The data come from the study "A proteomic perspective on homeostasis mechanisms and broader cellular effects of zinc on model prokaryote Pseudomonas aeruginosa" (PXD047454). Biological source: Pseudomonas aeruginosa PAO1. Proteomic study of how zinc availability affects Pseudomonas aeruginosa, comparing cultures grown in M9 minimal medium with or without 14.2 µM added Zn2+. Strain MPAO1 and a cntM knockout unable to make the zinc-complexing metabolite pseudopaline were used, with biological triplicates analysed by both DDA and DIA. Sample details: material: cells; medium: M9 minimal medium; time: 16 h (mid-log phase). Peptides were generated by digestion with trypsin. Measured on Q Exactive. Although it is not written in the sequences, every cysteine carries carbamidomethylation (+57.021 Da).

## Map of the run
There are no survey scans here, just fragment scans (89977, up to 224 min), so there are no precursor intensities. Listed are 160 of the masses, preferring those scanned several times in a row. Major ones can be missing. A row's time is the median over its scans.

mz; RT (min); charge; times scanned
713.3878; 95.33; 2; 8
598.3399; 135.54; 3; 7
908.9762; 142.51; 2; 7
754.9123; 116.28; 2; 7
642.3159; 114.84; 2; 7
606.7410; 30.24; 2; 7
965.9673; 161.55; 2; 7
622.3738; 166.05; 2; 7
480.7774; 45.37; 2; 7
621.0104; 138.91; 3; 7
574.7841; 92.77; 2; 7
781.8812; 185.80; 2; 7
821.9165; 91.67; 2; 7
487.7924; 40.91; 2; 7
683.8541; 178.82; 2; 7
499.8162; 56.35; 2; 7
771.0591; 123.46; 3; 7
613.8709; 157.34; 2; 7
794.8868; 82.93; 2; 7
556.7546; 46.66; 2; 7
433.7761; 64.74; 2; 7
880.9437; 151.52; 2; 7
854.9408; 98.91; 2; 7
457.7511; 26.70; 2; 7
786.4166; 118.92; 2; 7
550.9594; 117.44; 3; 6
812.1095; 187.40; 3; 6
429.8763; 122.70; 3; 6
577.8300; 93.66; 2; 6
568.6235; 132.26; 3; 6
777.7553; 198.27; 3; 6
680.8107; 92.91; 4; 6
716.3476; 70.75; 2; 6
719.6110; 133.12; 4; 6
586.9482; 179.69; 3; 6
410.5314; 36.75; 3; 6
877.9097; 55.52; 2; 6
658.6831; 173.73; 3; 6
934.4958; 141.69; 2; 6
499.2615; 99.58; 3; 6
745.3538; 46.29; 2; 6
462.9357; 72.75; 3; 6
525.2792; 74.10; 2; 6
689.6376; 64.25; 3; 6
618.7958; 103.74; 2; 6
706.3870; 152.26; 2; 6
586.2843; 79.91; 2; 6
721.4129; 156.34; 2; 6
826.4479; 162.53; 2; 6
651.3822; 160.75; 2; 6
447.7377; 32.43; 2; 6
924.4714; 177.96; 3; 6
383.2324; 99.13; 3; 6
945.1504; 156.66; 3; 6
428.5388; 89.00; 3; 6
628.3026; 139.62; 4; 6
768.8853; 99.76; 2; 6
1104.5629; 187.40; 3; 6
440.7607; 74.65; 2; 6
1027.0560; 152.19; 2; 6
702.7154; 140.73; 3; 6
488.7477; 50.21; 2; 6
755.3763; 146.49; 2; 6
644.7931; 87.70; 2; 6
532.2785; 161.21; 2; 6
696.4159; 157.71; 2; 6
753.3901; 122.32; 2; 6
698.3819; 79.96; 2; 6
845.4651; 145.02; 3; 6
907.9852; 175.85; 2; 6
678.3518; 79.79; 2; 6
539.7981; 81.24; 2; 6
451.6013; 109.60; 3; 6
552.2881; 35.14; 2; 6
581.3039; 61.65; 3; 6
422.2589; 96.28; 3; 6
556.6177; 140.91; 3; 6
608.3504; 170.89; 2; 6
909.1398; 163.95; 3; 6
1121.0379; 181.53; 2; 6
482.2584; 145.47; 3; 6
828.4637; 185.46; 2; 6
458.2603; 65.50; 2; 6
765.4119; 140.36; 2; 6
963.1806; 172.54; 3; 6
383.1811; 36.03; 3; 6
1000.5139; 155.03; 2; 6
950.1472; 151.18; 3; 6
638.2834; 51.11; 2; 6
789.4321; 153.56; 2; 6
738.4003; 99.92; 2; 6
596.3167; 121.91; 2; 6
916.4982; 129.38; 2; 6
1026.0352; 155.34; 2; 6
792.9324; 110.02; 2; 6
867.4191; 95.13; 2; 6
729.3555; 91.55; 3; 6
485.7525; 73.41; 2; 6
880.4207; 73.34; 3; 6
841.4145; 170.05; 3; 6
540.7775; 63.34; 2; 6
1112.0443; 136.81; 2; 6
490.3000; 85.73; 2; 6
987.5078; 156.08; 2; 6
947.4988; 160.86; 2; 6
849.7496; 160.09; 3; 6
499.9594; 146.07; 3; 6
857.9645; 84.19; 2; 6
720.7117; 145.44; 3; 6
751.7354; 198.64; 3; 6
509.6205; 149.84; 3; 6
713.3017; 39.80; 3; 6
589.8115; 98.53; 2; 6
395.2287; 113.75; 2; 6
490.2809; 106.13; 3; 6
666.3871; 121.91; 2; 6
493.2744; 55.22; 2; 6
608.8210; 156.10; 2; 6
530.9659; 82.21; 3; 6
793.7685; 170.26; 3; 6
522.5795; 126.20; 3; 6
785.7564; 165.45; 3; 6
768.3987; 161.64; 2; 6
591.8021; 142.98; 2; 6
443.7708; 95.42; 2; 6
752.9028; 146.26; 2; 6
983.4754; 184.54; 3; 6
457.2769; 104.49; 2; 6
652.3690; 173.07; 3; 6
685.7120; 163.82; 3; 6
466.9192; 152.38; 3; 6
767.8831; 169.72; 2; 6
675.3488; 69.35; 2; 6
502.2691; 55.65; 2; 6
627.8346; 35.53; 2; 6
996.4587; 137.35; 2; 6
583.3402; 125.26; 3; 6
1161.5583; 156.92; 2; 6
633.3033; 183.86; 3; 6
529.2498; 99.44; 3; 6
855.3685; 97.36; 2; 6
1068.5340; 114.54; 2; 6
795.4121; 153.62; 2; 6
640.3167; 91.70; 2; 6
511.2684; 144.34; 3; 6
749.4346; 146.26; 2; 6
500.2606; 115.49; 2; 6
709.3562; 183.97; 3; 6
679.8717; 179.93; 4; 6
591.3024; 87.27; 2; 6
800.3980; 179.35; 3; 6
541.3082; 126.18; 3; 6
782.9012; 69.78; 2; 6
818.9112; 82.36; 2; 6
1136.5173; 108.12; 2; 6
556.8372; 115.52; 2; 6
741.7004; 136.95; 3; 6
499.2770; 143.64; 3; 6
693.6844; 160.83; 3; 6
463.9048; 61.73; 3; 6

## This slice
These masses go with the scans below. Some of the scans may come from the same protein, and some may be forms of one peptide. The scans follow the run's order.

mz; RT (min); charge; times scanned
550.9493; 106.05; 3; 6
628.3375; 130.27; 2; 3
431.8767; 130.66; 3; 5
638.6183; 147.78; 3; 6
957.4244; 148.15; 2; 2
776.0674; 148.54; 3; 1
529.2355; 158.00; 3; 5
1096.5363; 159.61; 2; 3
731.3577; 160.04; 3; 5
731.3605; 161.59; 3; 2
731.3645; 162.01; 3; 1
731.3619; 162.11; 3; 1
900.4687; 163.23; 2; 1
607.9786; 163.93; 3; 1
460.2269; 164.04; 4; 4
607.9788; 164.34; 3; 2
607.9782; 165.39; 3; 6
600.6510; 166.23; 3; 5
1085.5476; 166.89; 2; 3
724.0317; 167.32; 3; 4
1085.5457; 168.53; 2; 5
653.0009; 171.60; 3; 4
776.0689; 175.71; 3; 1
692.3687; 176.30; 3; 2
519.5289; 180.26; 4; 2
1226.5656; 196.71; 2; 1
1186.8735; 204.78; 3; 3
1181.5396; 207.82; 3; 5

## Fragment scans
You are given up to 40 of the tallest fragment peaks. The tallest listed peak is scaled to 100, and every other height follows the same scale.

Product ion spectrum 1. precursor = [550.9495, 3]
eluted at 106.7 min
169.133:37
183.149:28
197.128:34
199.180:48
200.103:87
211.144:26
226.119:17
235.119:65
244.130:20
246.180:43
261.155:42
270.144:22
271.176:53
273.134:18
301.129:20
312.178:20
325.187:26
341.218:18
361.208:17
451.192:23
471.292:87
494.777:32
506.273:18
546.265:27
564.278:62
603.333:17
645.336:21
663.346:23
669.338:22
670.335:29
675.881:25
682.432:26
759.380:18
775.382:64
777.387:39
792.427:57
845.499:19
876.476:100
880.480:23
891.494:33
Assigned peaks: 246.18 -> y2, 361.21 -> y3, 603.33 -> y5, 775.38 -> y7, 235.12 -> b2, 451.19 -> b4, 564.28 -> b5, 663.35 -> b6, 777.39 -> b7, 546.27 -> b5-H2O, 645.34 -> b6-H2O, 759.38 -> b7-H2O
Best hit: HPSEIVNVGDEIDVK
How sure: 0.99
Alternative assignments: none in contention
Protein: Small ribosomal subunit protein bS1 (rpsA, Q9HZ71)

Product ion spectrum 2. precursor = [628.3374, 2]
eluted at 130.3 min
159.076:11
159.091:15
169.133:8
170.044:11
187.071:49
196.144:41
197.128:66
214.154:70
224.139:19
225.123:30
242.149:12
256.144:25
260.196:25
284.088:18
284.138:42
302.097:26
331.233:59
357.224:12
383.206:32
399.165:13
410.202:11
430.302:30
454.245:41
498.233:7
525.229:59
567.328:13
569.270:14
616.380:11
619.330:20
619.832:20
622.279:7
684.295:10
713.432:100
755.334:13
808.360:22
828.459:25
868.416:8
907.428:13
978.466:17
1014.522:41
Assigned peaks: 260.20 -> y2, 331.23 -> y3, 430.30 -> y4, 616.38 -> y5, 713.43 -> y6, 357.22 -> y6 2+, 828.46 -> y7, 1014.52 -> y9, 242.15 -> b2, 224.14 -> b2-H2O, 225.12 -> b2-NH3, 410.20 -> b4-H2O, 525.23 -> b5-H2O, 622.28 -> b6-H2O, 808.36 -> b7-H2O, 907.43 -> b8-H2O, 978.47 -> b9-H2O, 214.15 -> a2, 619.33 -> prec-H2O 2+, 159.08 -> int GE-CO, 187.07 -> int GE, 256.14 -> int PW-CO, 284.09 -> int GED-H2O, 284.14 -> int PW, 302.10 -> int GED, 383.21 -> int PWV, 399.17 -> int DPW, 454.25 -> int PWVA, 498.23 -> int DPWV, 567.33 -> int PWVAI, 159.09 -> imm. W, 619.83 -> prec-H2O 2+ isotope
Best hit: QLGEDPWVAIK
How sure: 0.99
Alternative assignments: none in contention
Protein: Small ribosomal subunit protein bS1 (rpsA, Q9HZ71)

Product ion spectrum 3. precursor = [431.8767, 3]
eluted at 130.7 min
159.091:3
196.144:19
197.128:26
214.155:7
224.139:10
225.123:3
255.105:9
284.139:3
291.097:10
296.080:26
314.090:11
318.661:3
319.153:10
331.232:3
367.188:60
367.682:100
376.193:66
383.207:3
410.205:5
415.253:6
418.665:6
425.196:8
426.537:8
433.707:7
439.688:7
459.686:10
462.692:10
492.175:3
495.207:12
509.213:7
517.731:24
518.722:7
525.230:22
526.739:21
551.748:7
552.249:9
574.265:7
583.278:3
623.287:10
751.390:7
Assigned peaks: no ion series assigned
Best hit: unassigned

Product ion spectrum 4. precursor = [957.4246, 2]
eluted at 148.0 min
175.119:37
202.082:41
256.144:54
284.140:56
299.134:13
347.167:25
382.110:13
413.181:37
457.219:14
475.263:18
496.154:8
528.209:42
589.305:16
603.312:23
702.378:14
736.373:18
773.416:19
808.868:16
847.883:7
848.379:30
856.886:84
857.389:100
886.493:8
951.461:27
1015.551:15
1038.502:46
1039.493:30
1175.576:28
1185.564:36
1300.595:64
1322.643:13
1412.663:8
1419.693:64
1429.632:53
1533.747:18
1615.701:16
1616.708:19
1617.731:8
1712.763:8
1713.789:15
Assigned peaks: 175.12 -> y1, 347.17 -> y3, 475.26 -> y4, 589.31 -> y5, 736.37 -> y6, 951.46 -> y8, 1038.50 -> y9, 1185.56 -> y10, 1300.60 -> y11, 1429.63 -> y12, 1615.70 -> y13, 1712.76 -> y14, 856.89 -> y14 2+, 202.08 -> b2, 299.13 -> b3, 847.88 -> y14-H2O 2+, 848.38 -> y14-NH3 2+, 256.14 -> int PW-CO, 284.14 -> int PW, 413.18 -> int PWE, 528.21 -> int PWED, 857.39 -> y14 2+ isotope, 1616.71 -> y13 isotope
Best hit: SNPWEDFSSQFNKGDR
How sure: 0.99
Alternative assignments: none in contention
Protein: Small ribosomal subunit protein bS1 (rpsA, Q9HZ71)
Likely co-fragmented peptide: M(ox)SM(ox)NPFCEIAVEEAVR/2 at m/z 957.92, with 382.11 -> b3, 496.15 -> b4, 603.31 -> y5, 702.38 -> y6, 773.42 -> y7, 886.49 -> y8, 1175.58 -> y10, 1322.64 -> y11, 1419.69 -> y12

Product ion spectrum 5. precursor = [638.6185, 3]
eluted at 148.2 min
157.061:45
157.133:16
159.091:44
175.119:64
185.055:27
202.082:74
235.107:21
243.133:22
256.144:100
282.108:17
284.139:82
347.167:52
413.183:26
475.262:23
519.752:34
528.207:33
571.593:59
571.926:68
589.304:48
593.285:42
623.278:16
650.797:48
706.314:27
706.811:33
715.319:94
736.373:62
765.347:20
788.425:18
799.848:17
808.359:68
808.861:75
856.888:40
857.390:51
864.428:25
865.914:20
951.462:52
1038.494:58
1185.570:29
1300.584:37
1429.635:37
Same neutral mass as scan 4, at another charge and at about the same time. Recurring here: that scan's y5, y6, y8, y9, y10, y11, y12 and y14 2+.
Assigned peaks: 175.12 -> y1, 347.17 -> y3, 475.26 -> y4, 589.30 -> y5, 736.37 -> y6, 864.43 -> y7, 951.46 -> y8, 1038.49 -> y9, 519.75 -> y9 2+, 1185.57 -> y10, 593.29 -> y10 2+, 1300.58 -> y11, 650.80 -> y11 2+, 1429.64 -> y12, 715.32 -> y12 2+, 808.36 -> y13 2+, 856.89 -> y14 2+, 571.59 -> y14 3+, 202.08 -> b2, 706.31 -> y12-H2O 2+, 706.81 -> y12-NH3 2+, 799.85 -> y13-NH3 2+, 185.06 -> b2-NH3, 282.11 -> b3-NH3, 235.11 -> int FS, 256.14 -> int PW-CO, 284.14 -> int PW, 413.18 -> int PWE, 528.21 -> int PWED, 159.09 -> imm. W, 571.93 -> y14 3+ isotope, 808.86 -> y13 2+ isotope, 857.39 -> y14 2+ isotope
Best hit: SNPWEDFSSQFNKGDR
How sure: 0.99
Alternative assignments: none in contention
Protein: Small ribosomal subunit protein bS1 (rpsA, Q9HZ71)

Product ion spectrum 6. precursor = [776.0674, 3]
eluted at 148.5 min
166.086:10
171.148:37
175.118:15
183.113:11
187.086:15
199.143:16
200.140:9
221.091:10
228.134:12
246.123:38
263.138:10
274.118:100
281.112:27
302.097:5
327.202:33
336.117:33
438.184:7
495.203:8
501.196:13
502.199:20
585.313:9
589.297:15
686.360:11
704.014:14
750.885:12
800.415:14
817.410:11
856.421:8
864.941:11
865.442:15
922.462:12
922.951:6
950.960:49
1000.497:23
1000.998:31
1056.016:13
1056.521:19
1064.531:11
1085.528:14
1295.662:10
Assigned peaks: 175.12 -> y1, 589.30 -> y4, 817.41 -> y6, 686.36 -> y11 2+, 750.89 -> y12 2+, 800.42 -> y13 2+, 864.94 -> y14 2+, 922.46 -> y15 2+, 950.96 -> y16 2+, 1000.50 -> y17 2+, 1064.53 -> y18 2+, 199.14 -> b2, 327.20 -> b3, 856.42 -> y14-NH3 2+, 1056.02 -> y18-NH3 2+, 171.15 -> a2, 302.10 -> int GDE, 865.44 -> y14 2+ isotope, 1001.00 -> y17 2+ isotope, 1056.52 -> y18-NH3 2+ isotope
Best hit: VVQVGDEVEVQVLDIDEERR
How sure: 0.99
Alternative assignments: none in contention
Protein: Small ribosomal subunit protein bS1 (rpsA, Q9HZ71)

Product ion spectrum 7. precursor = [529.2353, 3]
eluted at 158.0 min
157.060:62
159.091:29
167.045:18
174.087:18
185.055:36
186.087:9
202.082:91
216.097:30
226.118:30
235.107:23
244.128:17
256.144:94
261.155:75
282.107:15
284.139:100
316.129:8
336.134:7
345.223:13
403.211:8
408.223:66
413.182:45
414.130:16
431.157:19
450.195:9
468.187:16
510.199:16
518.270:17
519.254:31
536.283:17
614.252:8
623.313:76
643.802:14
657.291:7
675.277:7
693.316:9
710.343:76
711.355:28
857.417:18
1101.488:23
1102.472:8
Against scan 5, this peptide measures about 328.15 Da lighter. Shared peaks include scan 5's b2. Moved by the same mass: scan 5's y5 to 261.16 (y2 here), y6 to 408.22 (y3 here), y7 to 536.28 (y4 here), y8 to 623.31 (y5 here), y9 to 710.34 (y6 here).
Assigned peaks: 261.16 -> y2, 408.22 -> y3, 536.28 -> y4, 623.31 -> y5, 710.34 -> y6, 857.42 -> y7, 1101.49 -> y9, 202.08 -> b2, 614.25 -> b5, 244.13 -> y2-NH3, 518.27 -> y4-H2O, 519.25 -> y4-NH3, 693.32 -> y6-NH3, 185.06 -> b2-NH3, 282.11 -> b3-NH3, 468.19 -> b4-NH3, 174.09 -> a2, 216.10 -> int SQ, 235.11 -> int FS, 256.14 -> int PW-CO, 284.14 -> int PW, 316.13 -> int WE, 413.18 -> int PWE, 431.16 -> int WED, 450.20 -> int FSSQ, 675.28 -> int PWEDF, 159.09 -> imm. W
Best hit: SNPWEDFSSQFNK
How sure: 0.99
Alternative assignments: none in contention
Protein: Small ribosomal subunit protein bS1 (rpsA, Q9HZ71)

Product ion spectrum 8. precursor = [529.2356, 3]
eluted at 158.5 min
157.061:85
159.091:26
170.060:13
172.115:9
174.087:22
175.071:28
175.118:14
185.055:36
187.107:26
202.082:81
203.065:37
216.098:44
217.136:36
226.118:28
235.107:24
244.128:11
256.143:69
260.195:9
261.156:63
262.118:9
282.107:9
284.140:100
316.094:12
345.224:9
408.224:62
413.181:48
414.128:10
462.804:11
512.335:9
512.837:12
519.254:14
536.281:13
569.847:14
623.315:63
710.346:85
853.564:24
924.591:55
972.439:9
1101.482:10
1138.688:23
Same precursor as scan 7. Recurring here: scan 7's b2, y2, y3, y4, y5, y6 and y9.
Assigned peaks: 261.16 -> y2, 408.22 -> y3, 536.28 -> y4, 623.32 -> y5, 710.35 -> y6, 972.44 -> y8, 1101.48 -> y9, 202.08 -> b2, 244.13 -> y2-NH3, 519.25 -> y4-NH3, 185.06 -> b2-NH3, 282.11 -> b3-NH3, 174.09 -> a2, 413.18 -> int PWE, 159.09 -> imm. W
Best hit: SNPWEDFSSQFNK
How sure: 0.99
Alternative assignments: none in contention
Protein: Small ribosomal subunit protein bS1 (rpsA, Q9HZ71)

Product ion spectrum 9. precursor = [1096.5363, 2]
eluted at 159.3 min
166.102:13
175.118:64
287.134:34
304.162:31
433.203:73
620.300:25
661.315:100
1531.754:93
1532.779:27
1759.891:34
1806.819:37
Assigned peaks: 175.12 -> y1, 304.16 -> y2, 433.20 -> y3, 661.32 -> y5, 620.30 -> b6, 1531.75 -> b14, 1759.89 -> b16, 287.13 -> y2-NH3
Best hit: VVQVGDEVEVQVLDIDEER + a sodium ion in place of a proton (+21.982 Da) (site open)
How sure: 0.40
Alternative assignments: none in contention
Protein: Small ribosomal subunit protein bS1 (rpsA, Q9HZ71), if the peptide is right

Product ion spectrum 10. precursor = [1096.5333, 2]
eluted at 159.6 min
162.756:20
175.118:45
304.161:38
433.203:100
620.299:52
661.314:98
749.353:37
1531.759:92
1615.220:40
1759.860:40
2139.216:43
Assigned peaks: 175.12 -> y1, 304.16 -> y2, 433.20 -> y3, 661.31 -> y5, 620.30 -> b6, 1531.76 -> b14, 1759.86 -> b16
Best hit: VVQVGDEVEVQVLDIDEER, carrying a sodium ion in place of a proton (+21.982 Da) at an undetermined site
How sure: 0.40
Alternative assignments: none in contention
Protein: Small ribosomal subunit protein bS1 (rpsA, Q9HZ71), if the peptide is right

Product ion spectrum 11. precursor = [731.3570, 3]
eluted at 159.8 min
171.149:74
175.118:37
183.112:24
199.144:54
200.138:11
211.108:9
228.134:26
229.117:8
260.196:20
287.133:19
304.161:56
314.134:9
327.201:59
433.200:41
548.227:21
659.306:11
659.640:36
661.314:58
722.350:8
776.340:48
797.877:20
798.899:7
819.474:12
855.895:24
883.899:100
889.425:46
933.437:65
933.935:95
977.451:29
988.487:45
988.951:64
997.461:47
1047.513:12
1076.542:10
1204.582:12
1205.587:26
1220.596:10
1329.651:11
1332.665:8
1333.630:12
Against scan 6, the neutral mass is about 134.13 Da lighter. The peaks in common include scan 6's b2, b3 and y1. Shifted by that mass, divided by the ion's charge: that scan's y14 2+ to 797.88 (y13 2+ here), y16 2+ to 883.90 (y15 2+ here), y17 2+ to 933.44 (y16 2+ here), y18 2+ to 997.46 (y17 2+ here).
Assigned peaks: 175.12 -> y1, 304.16 -> y2, 433.20 -> y3, 548.23 -> y4, 661.31 -> y5, 776.34 -> y6, 889.43 -> y7, 988.49 -> y8, 797.88 -> y13 2+, 883.90 -> y15 2+, 933.44 -> y16 2+, 997.46 -> y17 2+, 199.14 -> b2, 327.20 -> b3, 977.45 -> b9, 1204.58 -> b11, 287.13 -> y2-NH3, 988.95 -> y17-NH3 2+, 171.15 -> a2, 200.14 -> int VQ-CO, 211.11 -> int VE-H2O, 228.13 -> int VQ, 229.12 -> int VE, 933.94 -> y16 2+ isotope
Best hit: VVQVGDEVEVQVLDIDEER, carrying a sodium ion in place of a proton (+21.982 Da) at an undetermined site
How sure: 0.90
Alternative assignments: none in contention
Protein: Small ribosomal subunit protein bS1 (rpsA, Q9HZ71)

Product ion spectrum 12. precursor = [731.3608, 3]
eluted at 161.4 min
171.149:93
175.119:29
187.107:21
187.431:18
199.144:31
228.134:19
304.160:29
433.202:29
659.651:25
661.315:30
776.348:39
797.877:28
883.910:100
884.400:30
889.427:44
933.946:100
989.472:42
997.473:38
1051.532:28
Same precursor as scan 11, but 2 min later. Recurring here: scan 11's y2, y3, y5, y6, y7, y13 2+, y15 2+ and y17 2+.
Assigned peaks: 175.12 -> y1, 304.16 -> y2, 433.20 -> y3, 661.32 -> y5, 776.35 -> y6, 889.43 -> y7, 797.88 -> y13 2+, 883.91 -> y15 2+, 997.47 -> y17 2+, 199.14 -> b2, 171.15 -> a2, 228.13 -> int VQ
Best hit: VVQVGDEVEVQVLDIDEER, carrying a sodium ion in place of a proton (+21.982 Da) at an undetermined site
How sure: 0.90
Alternative assignments: none in contention
Protein: Small ribosomal subunit protein bS1 (rpsA, Q9HZ71)

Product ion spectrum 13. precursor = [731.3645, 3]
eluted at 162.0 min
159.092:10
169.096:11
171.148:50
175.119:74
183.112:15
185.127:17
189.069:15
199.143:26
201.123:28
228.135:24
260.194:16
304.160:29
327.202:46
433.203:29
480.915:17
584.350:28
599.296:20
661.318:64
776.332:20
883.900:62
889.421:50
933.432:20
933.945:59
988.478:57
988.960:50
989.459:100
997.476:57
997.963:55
Same precursor as scan 12. A modification may sit on another residue here, which would move the fragments between the two sites. Shared peaks include that scan's y1, y2, y3, y5, y6, y7, y15 2+ and y17 2+.
Assigned peaks: 175.12 -> y1, 304.16 -> y2, 433.20 -> y3, 661.32 -> y5, 776.33 -> y6, 889.42 -> y7, 988.48 -> y8, 883.90 -> y15 2+, 933.43 -> y16 2+, 997.48 -> y17 2+, 199.14 -> b2, 327.20 -> b3, 988.96 -> y17-NH3 2+, 171.15 -> a2, 228.14 -> int VQ, 989.46 -> y17-NH3 2+ isotope
Best hit: VVQVGDEVEVQVLDIDEER, carrying a sodium ion in place of a proton (+21.982 Da) at an undetermined site
How sure: 0.90
Alternative assignments: none in contention
Protein: Small ribosomal subunit protein bS1 (rpsA, Q9HZ71)

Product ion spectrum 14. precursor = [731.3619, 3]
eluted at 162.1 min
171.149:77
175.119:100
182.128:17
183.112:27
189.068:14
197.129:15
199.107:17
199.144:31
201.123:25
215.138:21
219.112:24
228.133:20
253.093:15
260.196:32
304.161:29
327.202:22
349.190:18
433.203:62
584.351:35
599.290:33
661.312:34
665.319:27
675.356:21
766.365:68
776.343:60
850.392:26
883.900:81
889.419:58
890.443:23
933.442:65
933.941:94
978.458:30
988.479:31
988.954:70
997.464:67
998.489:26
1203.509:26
Same precursor as scan 12. A modification may sit on another residue here, which would move the fragments between the two sites. Recurring here: scan 12's y1, y2, y3, y5, y6, y7, y15 2+ and y17 2+.
Assigned peaks: 175.12 -> y1, 304.16 -> y2, 433.20 -> y3, 661.31 -> y5, 776.34 -> y6, 889.42 -> y7, 988.48 -> y8, 883.90 -> y15 2+, 933.44 -> y16 2+, 997.46 -> y17 2+, 199.14 -> b2, 327.20 -> b3, 988.95 -> y17-NH3 2+, 171.15 -> a2, 228.13 -> int VQ, 933.94 -> y16 2+ isotope
Best hit: VVQVGDEVEVQVLDIDEER, carrying a sodium ion in place of a proton (+21.982 Da) at an undetermined site
How sure: 0.90
Alternative assignments: none in contention
Protein: Small ribosomal subunit protein bS1 (rpsA, Q9HZ71)

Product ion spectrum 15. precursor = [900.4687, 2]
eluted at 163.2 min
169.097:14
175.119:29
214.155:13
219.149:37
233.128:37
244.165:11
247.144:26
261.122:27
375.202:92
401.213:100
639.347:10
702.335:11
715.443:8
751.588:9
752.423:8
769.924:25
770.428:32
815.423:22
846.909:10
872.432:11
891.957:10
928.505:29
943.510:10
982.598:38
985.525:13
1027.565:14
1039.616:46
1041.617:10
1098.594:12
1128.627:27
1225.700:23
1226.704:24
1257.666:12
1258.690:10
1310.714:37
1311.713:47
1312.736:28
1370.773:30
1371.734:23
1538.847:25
Assigned peaks: 175.12 -> y1, 401.21 -> y3, 702.34 -> y6, 815.42 -> y7, 928.51 -> y8, 1027.57 -> y9, 1128.63 -> y10, 1257.67 -> y11, 1370.77 -> y12, 872.43 -> b8, 985.53 -> b9, 1098.59 -> b10, 169.10 -> b2-NH3, 891.96 -> prec-NH3 2+
Best hit: KGDELETVILSVDPER
How sure: 0.99
Alternative assignments: none in contention
Protein: Small ribosomal subunit protein bS1 (rpsA, Q9HZ71)

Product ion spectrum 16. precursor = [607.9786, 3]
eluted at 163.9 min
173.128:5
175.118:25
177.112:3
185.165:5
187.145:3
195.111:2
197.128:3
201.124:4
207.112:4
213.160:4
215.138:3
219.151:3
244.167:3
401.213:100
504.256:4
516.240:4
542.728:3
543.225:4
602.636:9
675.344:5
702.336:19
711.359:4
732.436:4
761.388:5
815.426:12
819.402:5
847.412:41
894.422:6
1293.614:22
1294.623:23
Relative to scan 15, the neutral mass is about 21.99 Da heavier. Shared peaks include scan 15's y1, y3, y6 and y7. Moved by the same mass: scan 15's b8 to 894.42.
Assigned peaks: 175.12 -> y1, 401.21 -> y3, 516.24 -> y4, 702.34 -> y6, 815.43 -> y7, 761.39 -> y13 2+, 847.41 -> y15 2+, 894.42 -> b8, 504.26 -> b9 2+, 711.36 -> b13 2+, 173.13 -> int TV-CO, 185.17 -> int VI-CO, 201.12 -> int TV, 213.16 -> int VI
Best hit: KGDELETVILSVDPER with a sodium ion in place of a proton (+21.982 Da) (unlocalised)
How sure: 0.90
Alternative assignments: none in contention
Protein: Small ribosomal subunit protein bS1 (rpsA, Q9HZ71)

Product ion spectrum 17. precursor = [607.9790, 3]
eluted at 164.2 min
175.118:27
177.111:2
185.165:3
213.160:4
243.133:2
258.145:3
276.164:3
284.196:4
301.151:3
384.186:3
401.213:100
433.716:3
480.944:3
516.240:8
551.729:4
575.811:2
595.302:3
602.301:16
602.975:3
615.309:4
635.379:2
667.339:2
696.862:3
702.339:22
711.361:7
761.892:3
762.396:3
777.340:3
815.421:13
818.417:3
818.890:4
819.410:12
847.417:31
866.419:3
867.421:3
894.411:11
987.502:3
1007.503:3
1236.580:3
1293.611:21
Same precursor as scan 16 and at about the same time. A modification may sit on another residue here, which would move the fragments between the two sites. Shared peaks include that scan's b8, b13 2+, y1, y3, y4, y6, y7 and y15 2+.
Assigned peaks: 175.12 -> y1, 401.21 -> y3, 516.24 -> y4, 615.31 -> y5, 702.34 -> y6, 815.42 -> y7, 696.86 -> y12 2+, 818.89 -> y14 2+, 847.42 -> y15 2+, 301.15 -> b3, 894.41 -> b8, 1007.50 -> b9, 711.36 -> b13 2+, 384.19 -> y3-NH3, 777.34 -> b7-H2O, 595.30 -> b11-H2O 2+, 866.42 -> a8, 602.30 -> prec-NH3 3+, 185.17 -> int VI-CO, 213.16 -> int VI, 243.13 -> int EL, 867.42 -> a8 isotope
Best hit: KGDELETVILSVDPER and a sodium ion in place of a proton (+21.982 Da), position not fixed by the fragments
How sure: 0.90
Alternative assignments: none in contention
Protein: Small ribosomal subunit protein bS1 (rpsA, Q9HZ71)

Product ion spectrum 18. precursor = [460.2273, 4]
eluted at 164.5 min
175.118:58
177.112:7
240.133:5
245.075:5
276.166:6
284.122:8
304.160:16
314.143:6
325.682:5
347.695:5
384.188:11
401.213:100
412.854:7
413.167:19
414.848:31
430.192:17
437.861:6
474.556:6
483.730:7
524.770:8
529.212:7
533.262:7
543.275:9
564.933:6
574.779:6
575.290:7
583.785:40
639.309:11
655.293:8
Assigned peaks: 175.12 -> y1, 304.16 -> y2, 401.21 -> y3, 483.73 -> y8 2+, 533.26 -> y9 2+, 583.79 -> y10 2+, 430.19 -> b4, 543.28 -> b5, 384.19 -> y3-NH3, 574.78 -> y10-H2O 2+, 639.31 -> y11-H2O 2+, 284.12 -> b3-NH3, 413.17 -> b4-NH3, 655.29 -> b6-NH3, 245.08 -> int DE
Best hit: KGDELETVILSVDPER, carrying a calcium ion in place of two protons (+37.947 Da) at an undetermined site
How sure: 0.90
Alternative assignments: none in contention
Protein: Small ribosomal subunit protein bS1 (rpsA, Q9HZ71)

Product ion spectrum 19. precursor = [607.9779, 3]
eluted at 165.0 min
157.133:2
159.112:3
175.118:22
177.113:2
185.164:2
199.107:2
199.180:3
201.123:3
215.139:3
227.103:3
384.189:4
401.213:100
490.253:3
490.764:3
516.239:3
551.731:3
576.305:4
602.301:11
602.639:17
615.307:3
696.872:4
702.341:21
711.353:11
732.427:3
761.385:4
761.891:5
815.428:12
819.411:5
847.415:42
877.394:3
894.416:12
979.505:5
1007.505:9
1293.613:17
Same precursor as scan 16. A modification may sit on another residue here, which would move the fragments between the two sites. The peaks in common include that scan's b13 2+, y1, y3, y4, y6, y7, y13 2+ and y15 2+.
Assigned peaks: 175.12 -> y1, 401.21 -> y3, 516.24 -> y4, 615.31 -> y5, 702.34 -> y6, 815.43 -> y7, 696.87 -> y12 2+, 761.39 -> y13 2+, 847.42 -> y15 2+, 894.42 -> b8, 1007.51 -> b9, 711.35 -> b13 2+, 384.19 -> y3-NH3, 877.39 -> b8-NH3, 979.51 -> a9, 602.30 -> prec-NH3 3+, 199.11 -> int PE-CO, 201.12 -> int TV, 227.10 -> int PE, 602.64 -> prec-NH3 3+ isotope, 761.89 -> y13 2+ isotope
Best hit: KGDELETVILSVDPER with a sodium ion in place of a proton (+21.982 Da); the site is not settled
How sure: 0.90
Alternative assignments: none in contention
Protein: Small ribosomal subunit protein bS1 (rpsA, Q9HZ71)

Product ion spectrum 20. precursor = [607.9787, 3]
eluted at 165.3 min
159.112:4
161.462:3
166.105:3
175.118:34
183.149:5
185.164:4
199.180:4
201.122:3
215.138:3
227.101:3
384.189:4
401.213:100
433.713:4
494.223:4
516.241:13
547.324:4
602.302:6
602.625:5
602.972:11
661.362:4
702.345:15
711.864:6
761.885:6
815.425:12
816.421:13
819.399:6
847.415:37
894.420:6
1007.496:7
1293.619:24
Assigned peaks: 175.12 -> y1, 401.21 -> y3, 516.24 -> y4, 702.35 -> y6, 815.43 -> y7, 847.42 -> y15 2+, 894.42 -> b8, 1007.50 -> b9, 384.19 -> y3-NH3, 602.30 -> prec-NH3 3+, 201.12 -> int TV, 227.10 -> int PE
Best hit: KGDELETVILSVDPER with a sodium ion in place of a proton (+21.982 Da); the site is not settled
How sure: 0.40
Alternative assignments: none in contention
Protein: Small ribosomal subunit protein bS1 (rpsA, Q9HZ71), if the peptide is right

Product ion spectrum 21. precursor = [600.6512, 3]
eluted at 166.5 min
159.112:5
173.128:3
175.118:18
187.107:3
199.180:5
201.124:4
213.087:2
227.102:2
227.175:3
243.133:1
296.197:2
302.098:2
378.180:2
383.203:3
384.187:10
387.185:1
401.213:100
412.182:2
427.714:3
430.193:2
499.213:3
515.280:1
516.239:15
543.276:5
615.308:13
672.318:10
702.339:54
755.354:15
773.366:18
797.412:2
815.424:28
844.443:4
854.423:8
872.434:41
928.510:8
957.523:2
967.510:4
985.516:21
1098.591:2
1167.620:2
Same neutral mass as scan 15, at another charge, but 3 min later. Shared peaks include that scan's b8, b9, b10, y1, y3, y6, y7 and y8.
Assigned peaks: 175.12 -> y1, 401.21 -> y3, 516.24 -> y4, 615.31 -> y5, 702.34 -> y6, 815.42 -> y7, 928.51 -> y8, 430.19 -> b4, 543.28 -> b5, 672.32 -> b6, 773.37 -> b7, 387.19 -> b7 2+, 872.43 -> b8, 985.52 -> b9, 1098.59 -> b10, 383.20 -> y3-H2O, 384.19 -> y3-NH3, 499.21 -> y4-NH3, 797.41 -> y7-H2O, 412.18 -> b4-H2O, 755.35 -> b7-H2O, 378.18 -> b7-H2O 2+, 854.42 -> b8-H2O, 427.71 -> b8-H2O 2+, 967.51 -> b9-H2O, 1167.62 -> b11-H2O, 515.28 -> a5, 844.44 -> a8, 957.52 -> a9, 159.11 -> int SV-CO, 173.13 -> int TV-CO, 187.11 -> int SV, 199.18 -> int IL-CO, 201.12 -> int TV, 213.09 -> int DP, 227.10 -> int PE, 227.18 -> int IL, 243.13 -> int EL, 302.10 -> int GDE
Best hit: KGDELETVILSVDPER
How sure: 0.99
Alternative assignments: none in contention
Protein: Small ribosomal subunit protein bS1 (rpsA, Q9HZ71)

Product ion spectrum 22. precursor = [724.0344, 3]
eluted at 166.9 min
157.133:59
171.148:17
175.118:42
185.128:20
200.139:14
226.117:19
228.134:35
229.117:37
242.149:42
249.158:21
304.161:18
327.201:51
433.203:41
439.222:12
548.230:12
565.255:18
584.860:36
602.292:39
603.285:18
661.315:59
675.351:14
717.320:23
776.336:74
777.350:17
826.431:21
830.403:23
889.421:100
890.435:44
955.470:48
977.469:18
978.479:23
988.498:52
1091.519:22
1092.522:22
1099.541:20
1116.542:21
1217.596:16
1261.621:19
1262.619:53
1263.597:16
Compared with scan 11, the neutral mass is about 21.97 Da lighter. Shared peaks include scan 11's y1, y2, y3, y4, y5, y6, y7 and y8. Shifted by that mass: scan 11's b9 to 955.47.
Assigned peaks: 175.12 -> y1, 304.16 -> y2, 433.20 -> y3, 548.23 -> y4, 661.32 -> y5, 776.34 -> y6, 889.42 -> y7, 988.50 -> y8, 1116.54 -> y9, 327.20 -> b3, 826.43 -> b8, 955.47 -> b9, 977.47 -> y17-H2O 2+, 171.15 -> a2, 200.14 -> int VQ-CO, 228.13 -> int VQ, 229.12 -> int EV
Best hit: VVQVGDEVEVQVLDIDEER
How sure: 0.99
Alternative assignments: none in contention
Protein: Small ribosomal subunit protein bS1 (rpsA, Q9HZ71)
Likely co-fragmented peptide: AIGLNFIDTYYR/2 at m/z 723.37, with 185.13 -> b2, 242.15 -> b3, 602.29 -> y4, 717.32 -> y5, 830.40 -> y6, 1091.52 -> y8, 1261.62 -> y10

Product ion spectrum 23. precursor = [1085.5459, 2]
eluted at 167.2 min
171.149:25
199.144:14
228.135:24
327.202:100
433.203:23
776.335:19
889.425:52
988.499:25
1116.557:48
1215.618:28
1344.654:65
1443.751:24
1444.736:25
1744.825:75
Same neutral mass as scan 22, at another charge and at about the same time. Recurring here: scan 22's b3, y3, y6, y7, y8 and y9.
Assigned peaks: 433.20 -> y3, 776.34 -> y6, 889.43 -> y7, 988.50 -> y8, 1116.56 -> y9, 1215.62 -> y10, 1344.65 -> y11, 1443.75 -> y12, 1744.83 -> y15, 199.14 -> b2, 327.20 -> b3, 171.15 -> a2, 228.14 -> int VQ
Best hit: VVQVGDEVEVQVLDIDEER
How sure: 0.99
Alternative assignments: none in contention
Protein: Small ribosomal subunit protein bS1 (rpsA, Q9HZ71)

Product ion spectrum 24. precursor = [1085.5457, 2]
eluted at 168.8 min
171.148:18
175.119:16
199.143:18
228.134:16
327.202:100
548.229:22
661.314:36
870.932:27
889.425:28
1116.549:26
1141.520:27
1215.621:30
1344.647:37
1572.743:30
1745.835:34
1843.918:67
The same precursor as scan 23, but 2 min later. Recurring here: scan 23's b2, b3, y7, y9 and y10.
Assigned peaks: 175.12 -> y1, 548.23 -> y4, 661.31 -> y5, 889.43 -> y7, 1116.55 -> y9, 1215.62 -> y10, 199.14 -> b2, 327.20 -> b3, 171.15 -> a2, 228.13 -> int VQ
Best hit: VVQVGDEVEVQVLDIDEER
How sure: 0.99
Alternative assignments: none in contention
Protein: Small ribosomal subunit protein bS1 (rpsA, Q9HZ71)

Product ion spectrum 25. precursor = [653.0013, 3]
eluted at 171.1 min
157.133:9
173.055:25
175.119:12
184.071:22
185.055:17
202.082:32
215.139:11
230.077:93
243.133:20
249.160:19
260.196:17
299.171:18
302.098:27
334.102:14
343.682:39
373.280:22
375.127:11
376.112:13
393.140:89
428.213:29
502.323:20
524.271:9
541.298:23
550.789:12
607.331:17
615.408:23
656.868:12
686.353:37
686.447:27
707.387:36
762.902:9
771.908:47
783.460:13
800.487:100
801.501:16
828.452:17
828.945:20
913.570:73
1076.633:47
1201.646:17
Assigned peaks: 175.12 -> y1, 686.35 -> y5, 343.68 -> y5 2+, 550.79 -> y9 2+, 607.33 -> y10 2+, 656.87 -> y11 2+, 707.39 -> y12 2+, 771.91 -> y13 2+, 828.45 -> y14 2+, 173.06 -> b2, 302.10 -> b3, 762.90 -> y13-H2O 2+
Best hit: GDELETVILSVDPERER
How sure: 0.99
Alternative assignments: none in contention
Protein: Small ribosomal subunit protein bS1 (rpsA, Q9HZ71)
Likely co-fragmented peptide: NDYLNALEILK/2 at m/z 653.36, with 230.08 -> b2, 260.20 -> y2, 373.28 -> y3, 393.14 -> b3, 502.32 -> y4, 615.41 -> y5, 686.45 -> y6, 800.49 -> y7, 913.57 -> y8, 1076.63 -> y9

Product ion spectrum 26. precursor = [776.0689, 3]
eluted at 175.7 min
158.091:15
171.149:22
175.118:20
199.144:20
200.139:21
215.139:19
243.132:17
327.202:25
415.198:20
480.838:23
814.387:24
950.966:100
Same precursor as scan 6, but 27 min later. Recurring here: that scan's b2, b3, y1 and y16 2+.
Assigned peaks: 175.12 -> y1, 950.97 -> y16 2+, 199.14 -> b2, 327.20 -> b3, 158.09 -> y1-NH3, 171.15 -> a2
Best hit: VVQVGDEVEVQVLDIDEERR
How sure: 0.60
Alternative assignments: none in contention
Protein: Small ribosomal subunit protein bS1 (rpsA, Q9HZ71), if the peptide is right

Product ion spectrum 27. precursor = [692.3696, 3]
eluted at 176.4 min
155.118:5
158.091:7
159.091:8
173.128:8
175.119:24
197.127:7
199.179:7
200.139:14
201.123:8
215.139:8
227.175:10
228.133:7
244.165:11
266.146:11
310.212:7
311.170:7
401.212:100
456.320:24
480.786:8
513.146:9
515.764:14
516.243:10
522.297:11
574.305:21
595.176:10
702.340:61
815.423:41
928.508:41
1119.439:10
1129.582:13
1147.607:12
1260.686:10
Relative to scan 21, the neutral mass is about 275.16 Da heavier. Shared peaks include scan 21's y1, y3, y4, y6, y7 and y8. Shifted by that mass: scan 21's b8 to 1147.61 (b10 here), b9 to 1260.69 (b11 here).
Assigned peaks: 175.12 -> y1, 401.21 -> y3, 516.24 -> y4, 702.34 -> y6, 815.42 -> y7, 928.51 -> y8, 1147.61 -> b10, 574.31 -> b10 2+, 1260.69 -> b11, 158.09 -> y1-NH3, 515.76 -> b9-H2O 2+, 1129.58 -> b10-H2O, 173.13 -> int TV-CO, 199.18 -> int IL-CO, 201.12 -> int TV, 227.18 -> int IL
Best hit: FKKGDELETVILSVDPER
How sure: 0.90
Alternative assignments: none in contention
Protein: Small ribosomal subunit protein bS1 (rpsA, Q9HZ71)

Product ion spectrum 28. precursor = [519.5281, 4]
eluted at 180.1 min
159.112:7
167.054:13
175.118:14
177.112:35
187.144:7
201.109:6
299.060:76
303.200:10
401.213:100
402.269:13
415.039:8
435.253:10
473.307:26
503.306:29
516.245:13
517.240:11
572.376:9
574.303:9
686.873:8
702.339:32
The same neutral mass as scan 27, at another charge, but 4 min later. The peaks in common include scan 27's b10 2+, y1, y3, y4 and y6.
Assigned peaks: 175.12 -> y1, 401.21 -> y3, 201.11 -> y3 2+, 516.25 -> y4, 702.34 -> y6, 574.30 -> b10 2+
Best hit: FKKGDELETVILSVDPER
How sure: 0.90
Alternative assignments: none in contention
Protein: Small ribosomal subunit protein bS1 (rpsA, Q9HZ71)
Likely co-fragmented peptide: LTAHVPLHFINEEVAVGVK/4 at m/z 519.04, with 303.20 -> y3, 402.27 -> y4, 473.31 -> y5, 572.38 -> y6

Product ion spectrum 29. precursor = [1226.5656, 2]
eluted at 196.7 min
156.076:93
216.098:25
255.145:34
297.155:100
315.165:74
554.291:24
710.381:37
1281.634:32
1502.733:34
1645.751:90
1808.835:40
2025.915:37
Assigned peaks: 156.08 -> y1, 255.15 -> y2, 554.29 -> y5, 710.38 -> y7, 1281.63 -> y12, 1645.75 -> y15, 1808.84 -> y16, 315.17 -> b3, 297.16 -> b3-H2O, 216.10 -> int TN
Best hit: VTNLTDYGCFAELEEGVEGLVH
How sure: 0.90
Alternative assignments: none in contention
Protein: Small ribosomal subunit protein bS1 (rpsA, Q9HZ71)

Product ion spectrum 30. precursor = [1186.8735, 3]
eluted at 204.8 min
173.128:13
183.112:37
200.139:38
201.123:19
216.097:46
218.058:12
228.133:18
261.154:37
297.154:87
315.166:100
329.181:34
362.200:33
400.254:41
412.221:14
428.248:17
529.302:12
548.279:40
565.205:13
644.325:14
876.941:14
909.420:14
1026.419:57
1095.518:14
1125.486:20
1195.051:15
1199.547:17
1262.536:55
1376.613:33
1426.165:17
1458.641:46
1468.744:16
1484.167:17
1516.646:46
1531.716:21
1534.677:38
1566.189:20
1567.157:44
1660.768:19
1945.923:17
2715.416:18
Compared with scan 29, this peptide measures about 1106.48 Da heavier. Shared peaks include that scan's b3. Moved by the same mass: that scan's y1 to 1262.54 (y10 here), y5 to 1660.77 (y14 here).
Assigned peaks: 261.15 -> y2, 362.20 -> y3, 548.28 -> y4, 1026.42 -> y8, 1125.49 -> y9, 1262.54 -> y10, 1531.72 -> y13, 1660.77 -> y14, 1945.92 -> y17, 1376.61 -> y24 2+, 1566.19 -> y27 2+, 201.12 -> b2, 315.17 -> b3, 428.25 -> b4, 529.30 -> b5, 644.33 -> b6, 183.11 -> b2-H2O, 297.15 -> b3-H2O, 173.13 -> a2, 400.25 -> a4, 200.14 -> int NL-CO, 216.10 -> int TN, 218.06 -> int GC, 228.13 -> int NL, 329.18 -> int TNL
Best hit: VTNLTDYGCFAELEEGVEGLVHVSEM(ox)DWTNK
How sure: 0.99
Alternative assignments: none in contention
Protein: Small ribosomal subunit protein bS1 (rpsA, Q9HZ71)

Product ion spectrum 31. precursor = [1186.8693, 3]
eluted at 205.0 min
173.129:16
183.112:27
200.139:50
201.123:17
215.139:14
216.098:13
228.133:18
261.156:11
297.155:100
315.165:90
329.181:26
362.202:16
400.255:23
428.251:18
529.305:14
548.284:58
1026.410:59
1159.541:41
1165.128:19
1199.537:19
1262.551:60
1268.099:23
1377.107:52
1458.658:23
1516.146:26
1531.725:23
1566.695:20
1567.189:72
Same precursor as scan 30 and at about the same time. Shared peaks include scan 30's b4, b5, y2, y3, y4, y8, y10 and y13.
Assigned peaks: 261.16 -> y2, 362.20 -> y3, 548.28 -> y4, 1026.41 -> y8, 1262.55 -> y10, 1531.73 -> y13, 1268.10 -> y22 2+, 201.12 -> b2, 315.17 -> b3, 428.25 -> b4, 529.31 -> b5, 183.11 -> b2-H2O, 297.16 -> b3-H2O, 173.13 -> a2, 400.26 -> a4, 200.14 -> int NL-CO, 215.14 -> int LT, 216.10 -> int TN, 228.13 -> int NL, 329.18 -> int TNL
Best hit: VTNLTDYGCFAELEEGVEGLVHVSEM(ox)DWTNK
How sure: 0.90
Alternative assignments: none in contention
Protein: Small ribosomal subunit protein bS1 (rpsA, Q9HZ71)

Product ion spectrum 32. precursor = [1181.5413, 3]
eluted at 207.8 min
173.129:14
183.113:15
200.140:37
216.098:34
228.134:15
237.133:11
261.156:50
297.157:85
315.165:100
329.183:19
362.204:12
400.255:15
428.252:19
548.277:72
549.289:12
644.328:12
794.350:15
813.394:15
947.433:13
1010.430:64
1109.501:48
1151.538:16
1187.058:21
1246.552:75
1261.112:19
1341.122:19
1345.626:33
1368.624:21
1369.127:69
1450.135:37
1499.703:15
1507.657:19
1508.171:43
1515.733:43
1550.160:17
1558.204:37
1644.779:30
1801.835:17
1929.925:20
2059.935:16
Against scan 31, the neutral mass is about 15.98 Da lighter. The peaks in common include that scan's b3, b4, y2, y3 and y4. Shifted by that mass: scan 31's y8 to 1010.43, y10 to 1246.55, y13 to 1515.73.
Assigned peaks: 261.16 -> y2, 362.20 -> y3, 548.28 -> y4, 794.35 -> y6, 1010.43 -> y8, 1109.50 -> y9, 1246.55 -> y10, 1345.63 -> y11, 1515.73 -> y13, 1644.78 -> y14, 1929.93 -> y17, 1368.62 -> y24 2+, 1450.14 -> y25 2+, 1507.66 -> y26 2+, 1558.20 -> y27 2+, 315.17 -> b3, 428.25 -> b4, 644.33 -> b6, 183.11 -> b2-H2O, 297.16 -> b3-H2O, 173.13 -> a2, 400.26 -> a4, 200.14 -> int NL-CO, 216.10 -> int TN, 228.13 -> int NL, 237.13 -> int VH, 329.18 -> int TNL, 1508.17 -> y26 2+ isotope
Best hit: VTNLTDYGCFAELEEGVEGLVHVSEMDWTNK
How sure: 0.99
Alternative assignments: none in contention
Protein: Small ribosomal subunit protein bS1 (rpsA, Q9HZ71)

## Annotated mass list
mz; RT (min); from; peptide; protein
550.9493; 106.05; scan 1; HPSEIVNVGDEIDVK; rpsA
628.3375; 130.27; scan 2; QLGEDPWVAIK; rpsA
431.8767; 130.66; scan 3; unknown; -
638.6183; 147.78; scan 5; SNPWEDFSSQFNKGDR; rpsA
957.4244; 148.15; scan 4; SNPWEDFSSQFNKGDR; rpsA
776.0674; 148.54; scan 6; VVQVGDEVEVQVLDIDEERR; rpsA
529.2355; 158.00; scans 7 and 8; SNPWEDFSSQFNK; rpsA
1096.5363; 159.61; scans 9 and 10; VVQVGDEVEVQVLDIDEER, carrying a sodium ion in place of a proton (+21.982 Da) at an undetermined site (only a guess); rpsA, if the peptide is right
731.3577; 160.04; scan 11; VVQVGDEVEVQVLDIDEER with a sodium ion in place of a proton (+21.982 Da); the site is not settled; rpsA
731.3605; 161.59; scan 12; VVQVGDEVEVQVLDIDEER and a sodium ion in place of a proton (+21.982 Da), position not fixed by the fragments; rpsA
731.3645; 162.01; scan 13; VVQVGDEVEVQVLDIDEER and a sodium ion in place of a proton (+21.982 Da), position not fixed by the fragments; rpsA
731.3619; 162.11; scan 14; VVQVGDEVEVQVLDIDEER and a sodium ion in place of a proton (+21.982 Da), position not fixed by the fragments; rpsA
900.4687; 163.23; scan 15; KGDELETVILSVDPER; rpsA
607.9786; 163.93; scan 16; KGDELETVILSVDPER plus a sodium ion in place of a proton (+21.982 Da), site not determined; rpsA
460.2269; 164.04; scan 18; KGDELETVILSVDPER + a calcium ion in place of two protons (+37.947 Da) (site open); rpsA
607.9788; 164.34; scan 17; KGDELETVILSVDPER + a sodium ion in place of a proton (+21.982 Da) (site open); rpsA
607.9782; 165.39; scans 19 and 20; KGDELETVILSVDPER + a sodium ion in place of a proton (+21.982 Da) (site open); rpsA
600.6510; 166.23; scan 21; KGDELETVILSVDPER; rpsA
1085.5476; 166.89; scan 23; VVQVGDEVEVQVLDIDEER; rpsA
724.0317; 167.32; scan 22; VVQVGDEVEVQVLDIDEER; rpsA
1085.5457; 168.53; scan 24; VVQVGDEVEVQVLDIDEER; rpsA
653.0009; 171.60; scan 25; GDELETVILSVDPERER; rpsA
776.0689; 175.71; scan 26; VVQVGDEVEVQVLDIDEERR (uncertain); rpsA, if the peptide is right
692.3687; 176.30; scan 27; FKKGDELETVILSVDPER; rpsA
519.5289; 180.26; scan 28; FKKGDELETVILSVDPER; rpsA
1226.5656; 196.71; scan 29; VTNLTDYGCFAELEEGVEGLVH; rpsA
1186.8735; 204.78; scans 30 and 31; VTNLTDYGCFAELEEGVEGLVHVSEM(ox)DWTNK; rpsA
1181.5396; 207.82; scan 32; VTNLTDYGCFAELEEGVEGLVHVSEMDWTNK; rpsA

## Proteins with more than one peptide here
- Scans 1, 2, 4, 5, 6, 7, 8, 11, 12, 13, 14, 15, 16, 17, 18, 19, 21, 22, 23, 24, 25, 27, 28, 29, 30, 31 and 32: 11 peptides of Small ribosomal subunit protein bS1 (rpsA, Q9HZ71). These scans cover residues 230-244, 261-271, 284-314, 321-340, 351-366 and 409-428 of its 559 residues. Scans 9, 10, 20 and 26 may belong here too.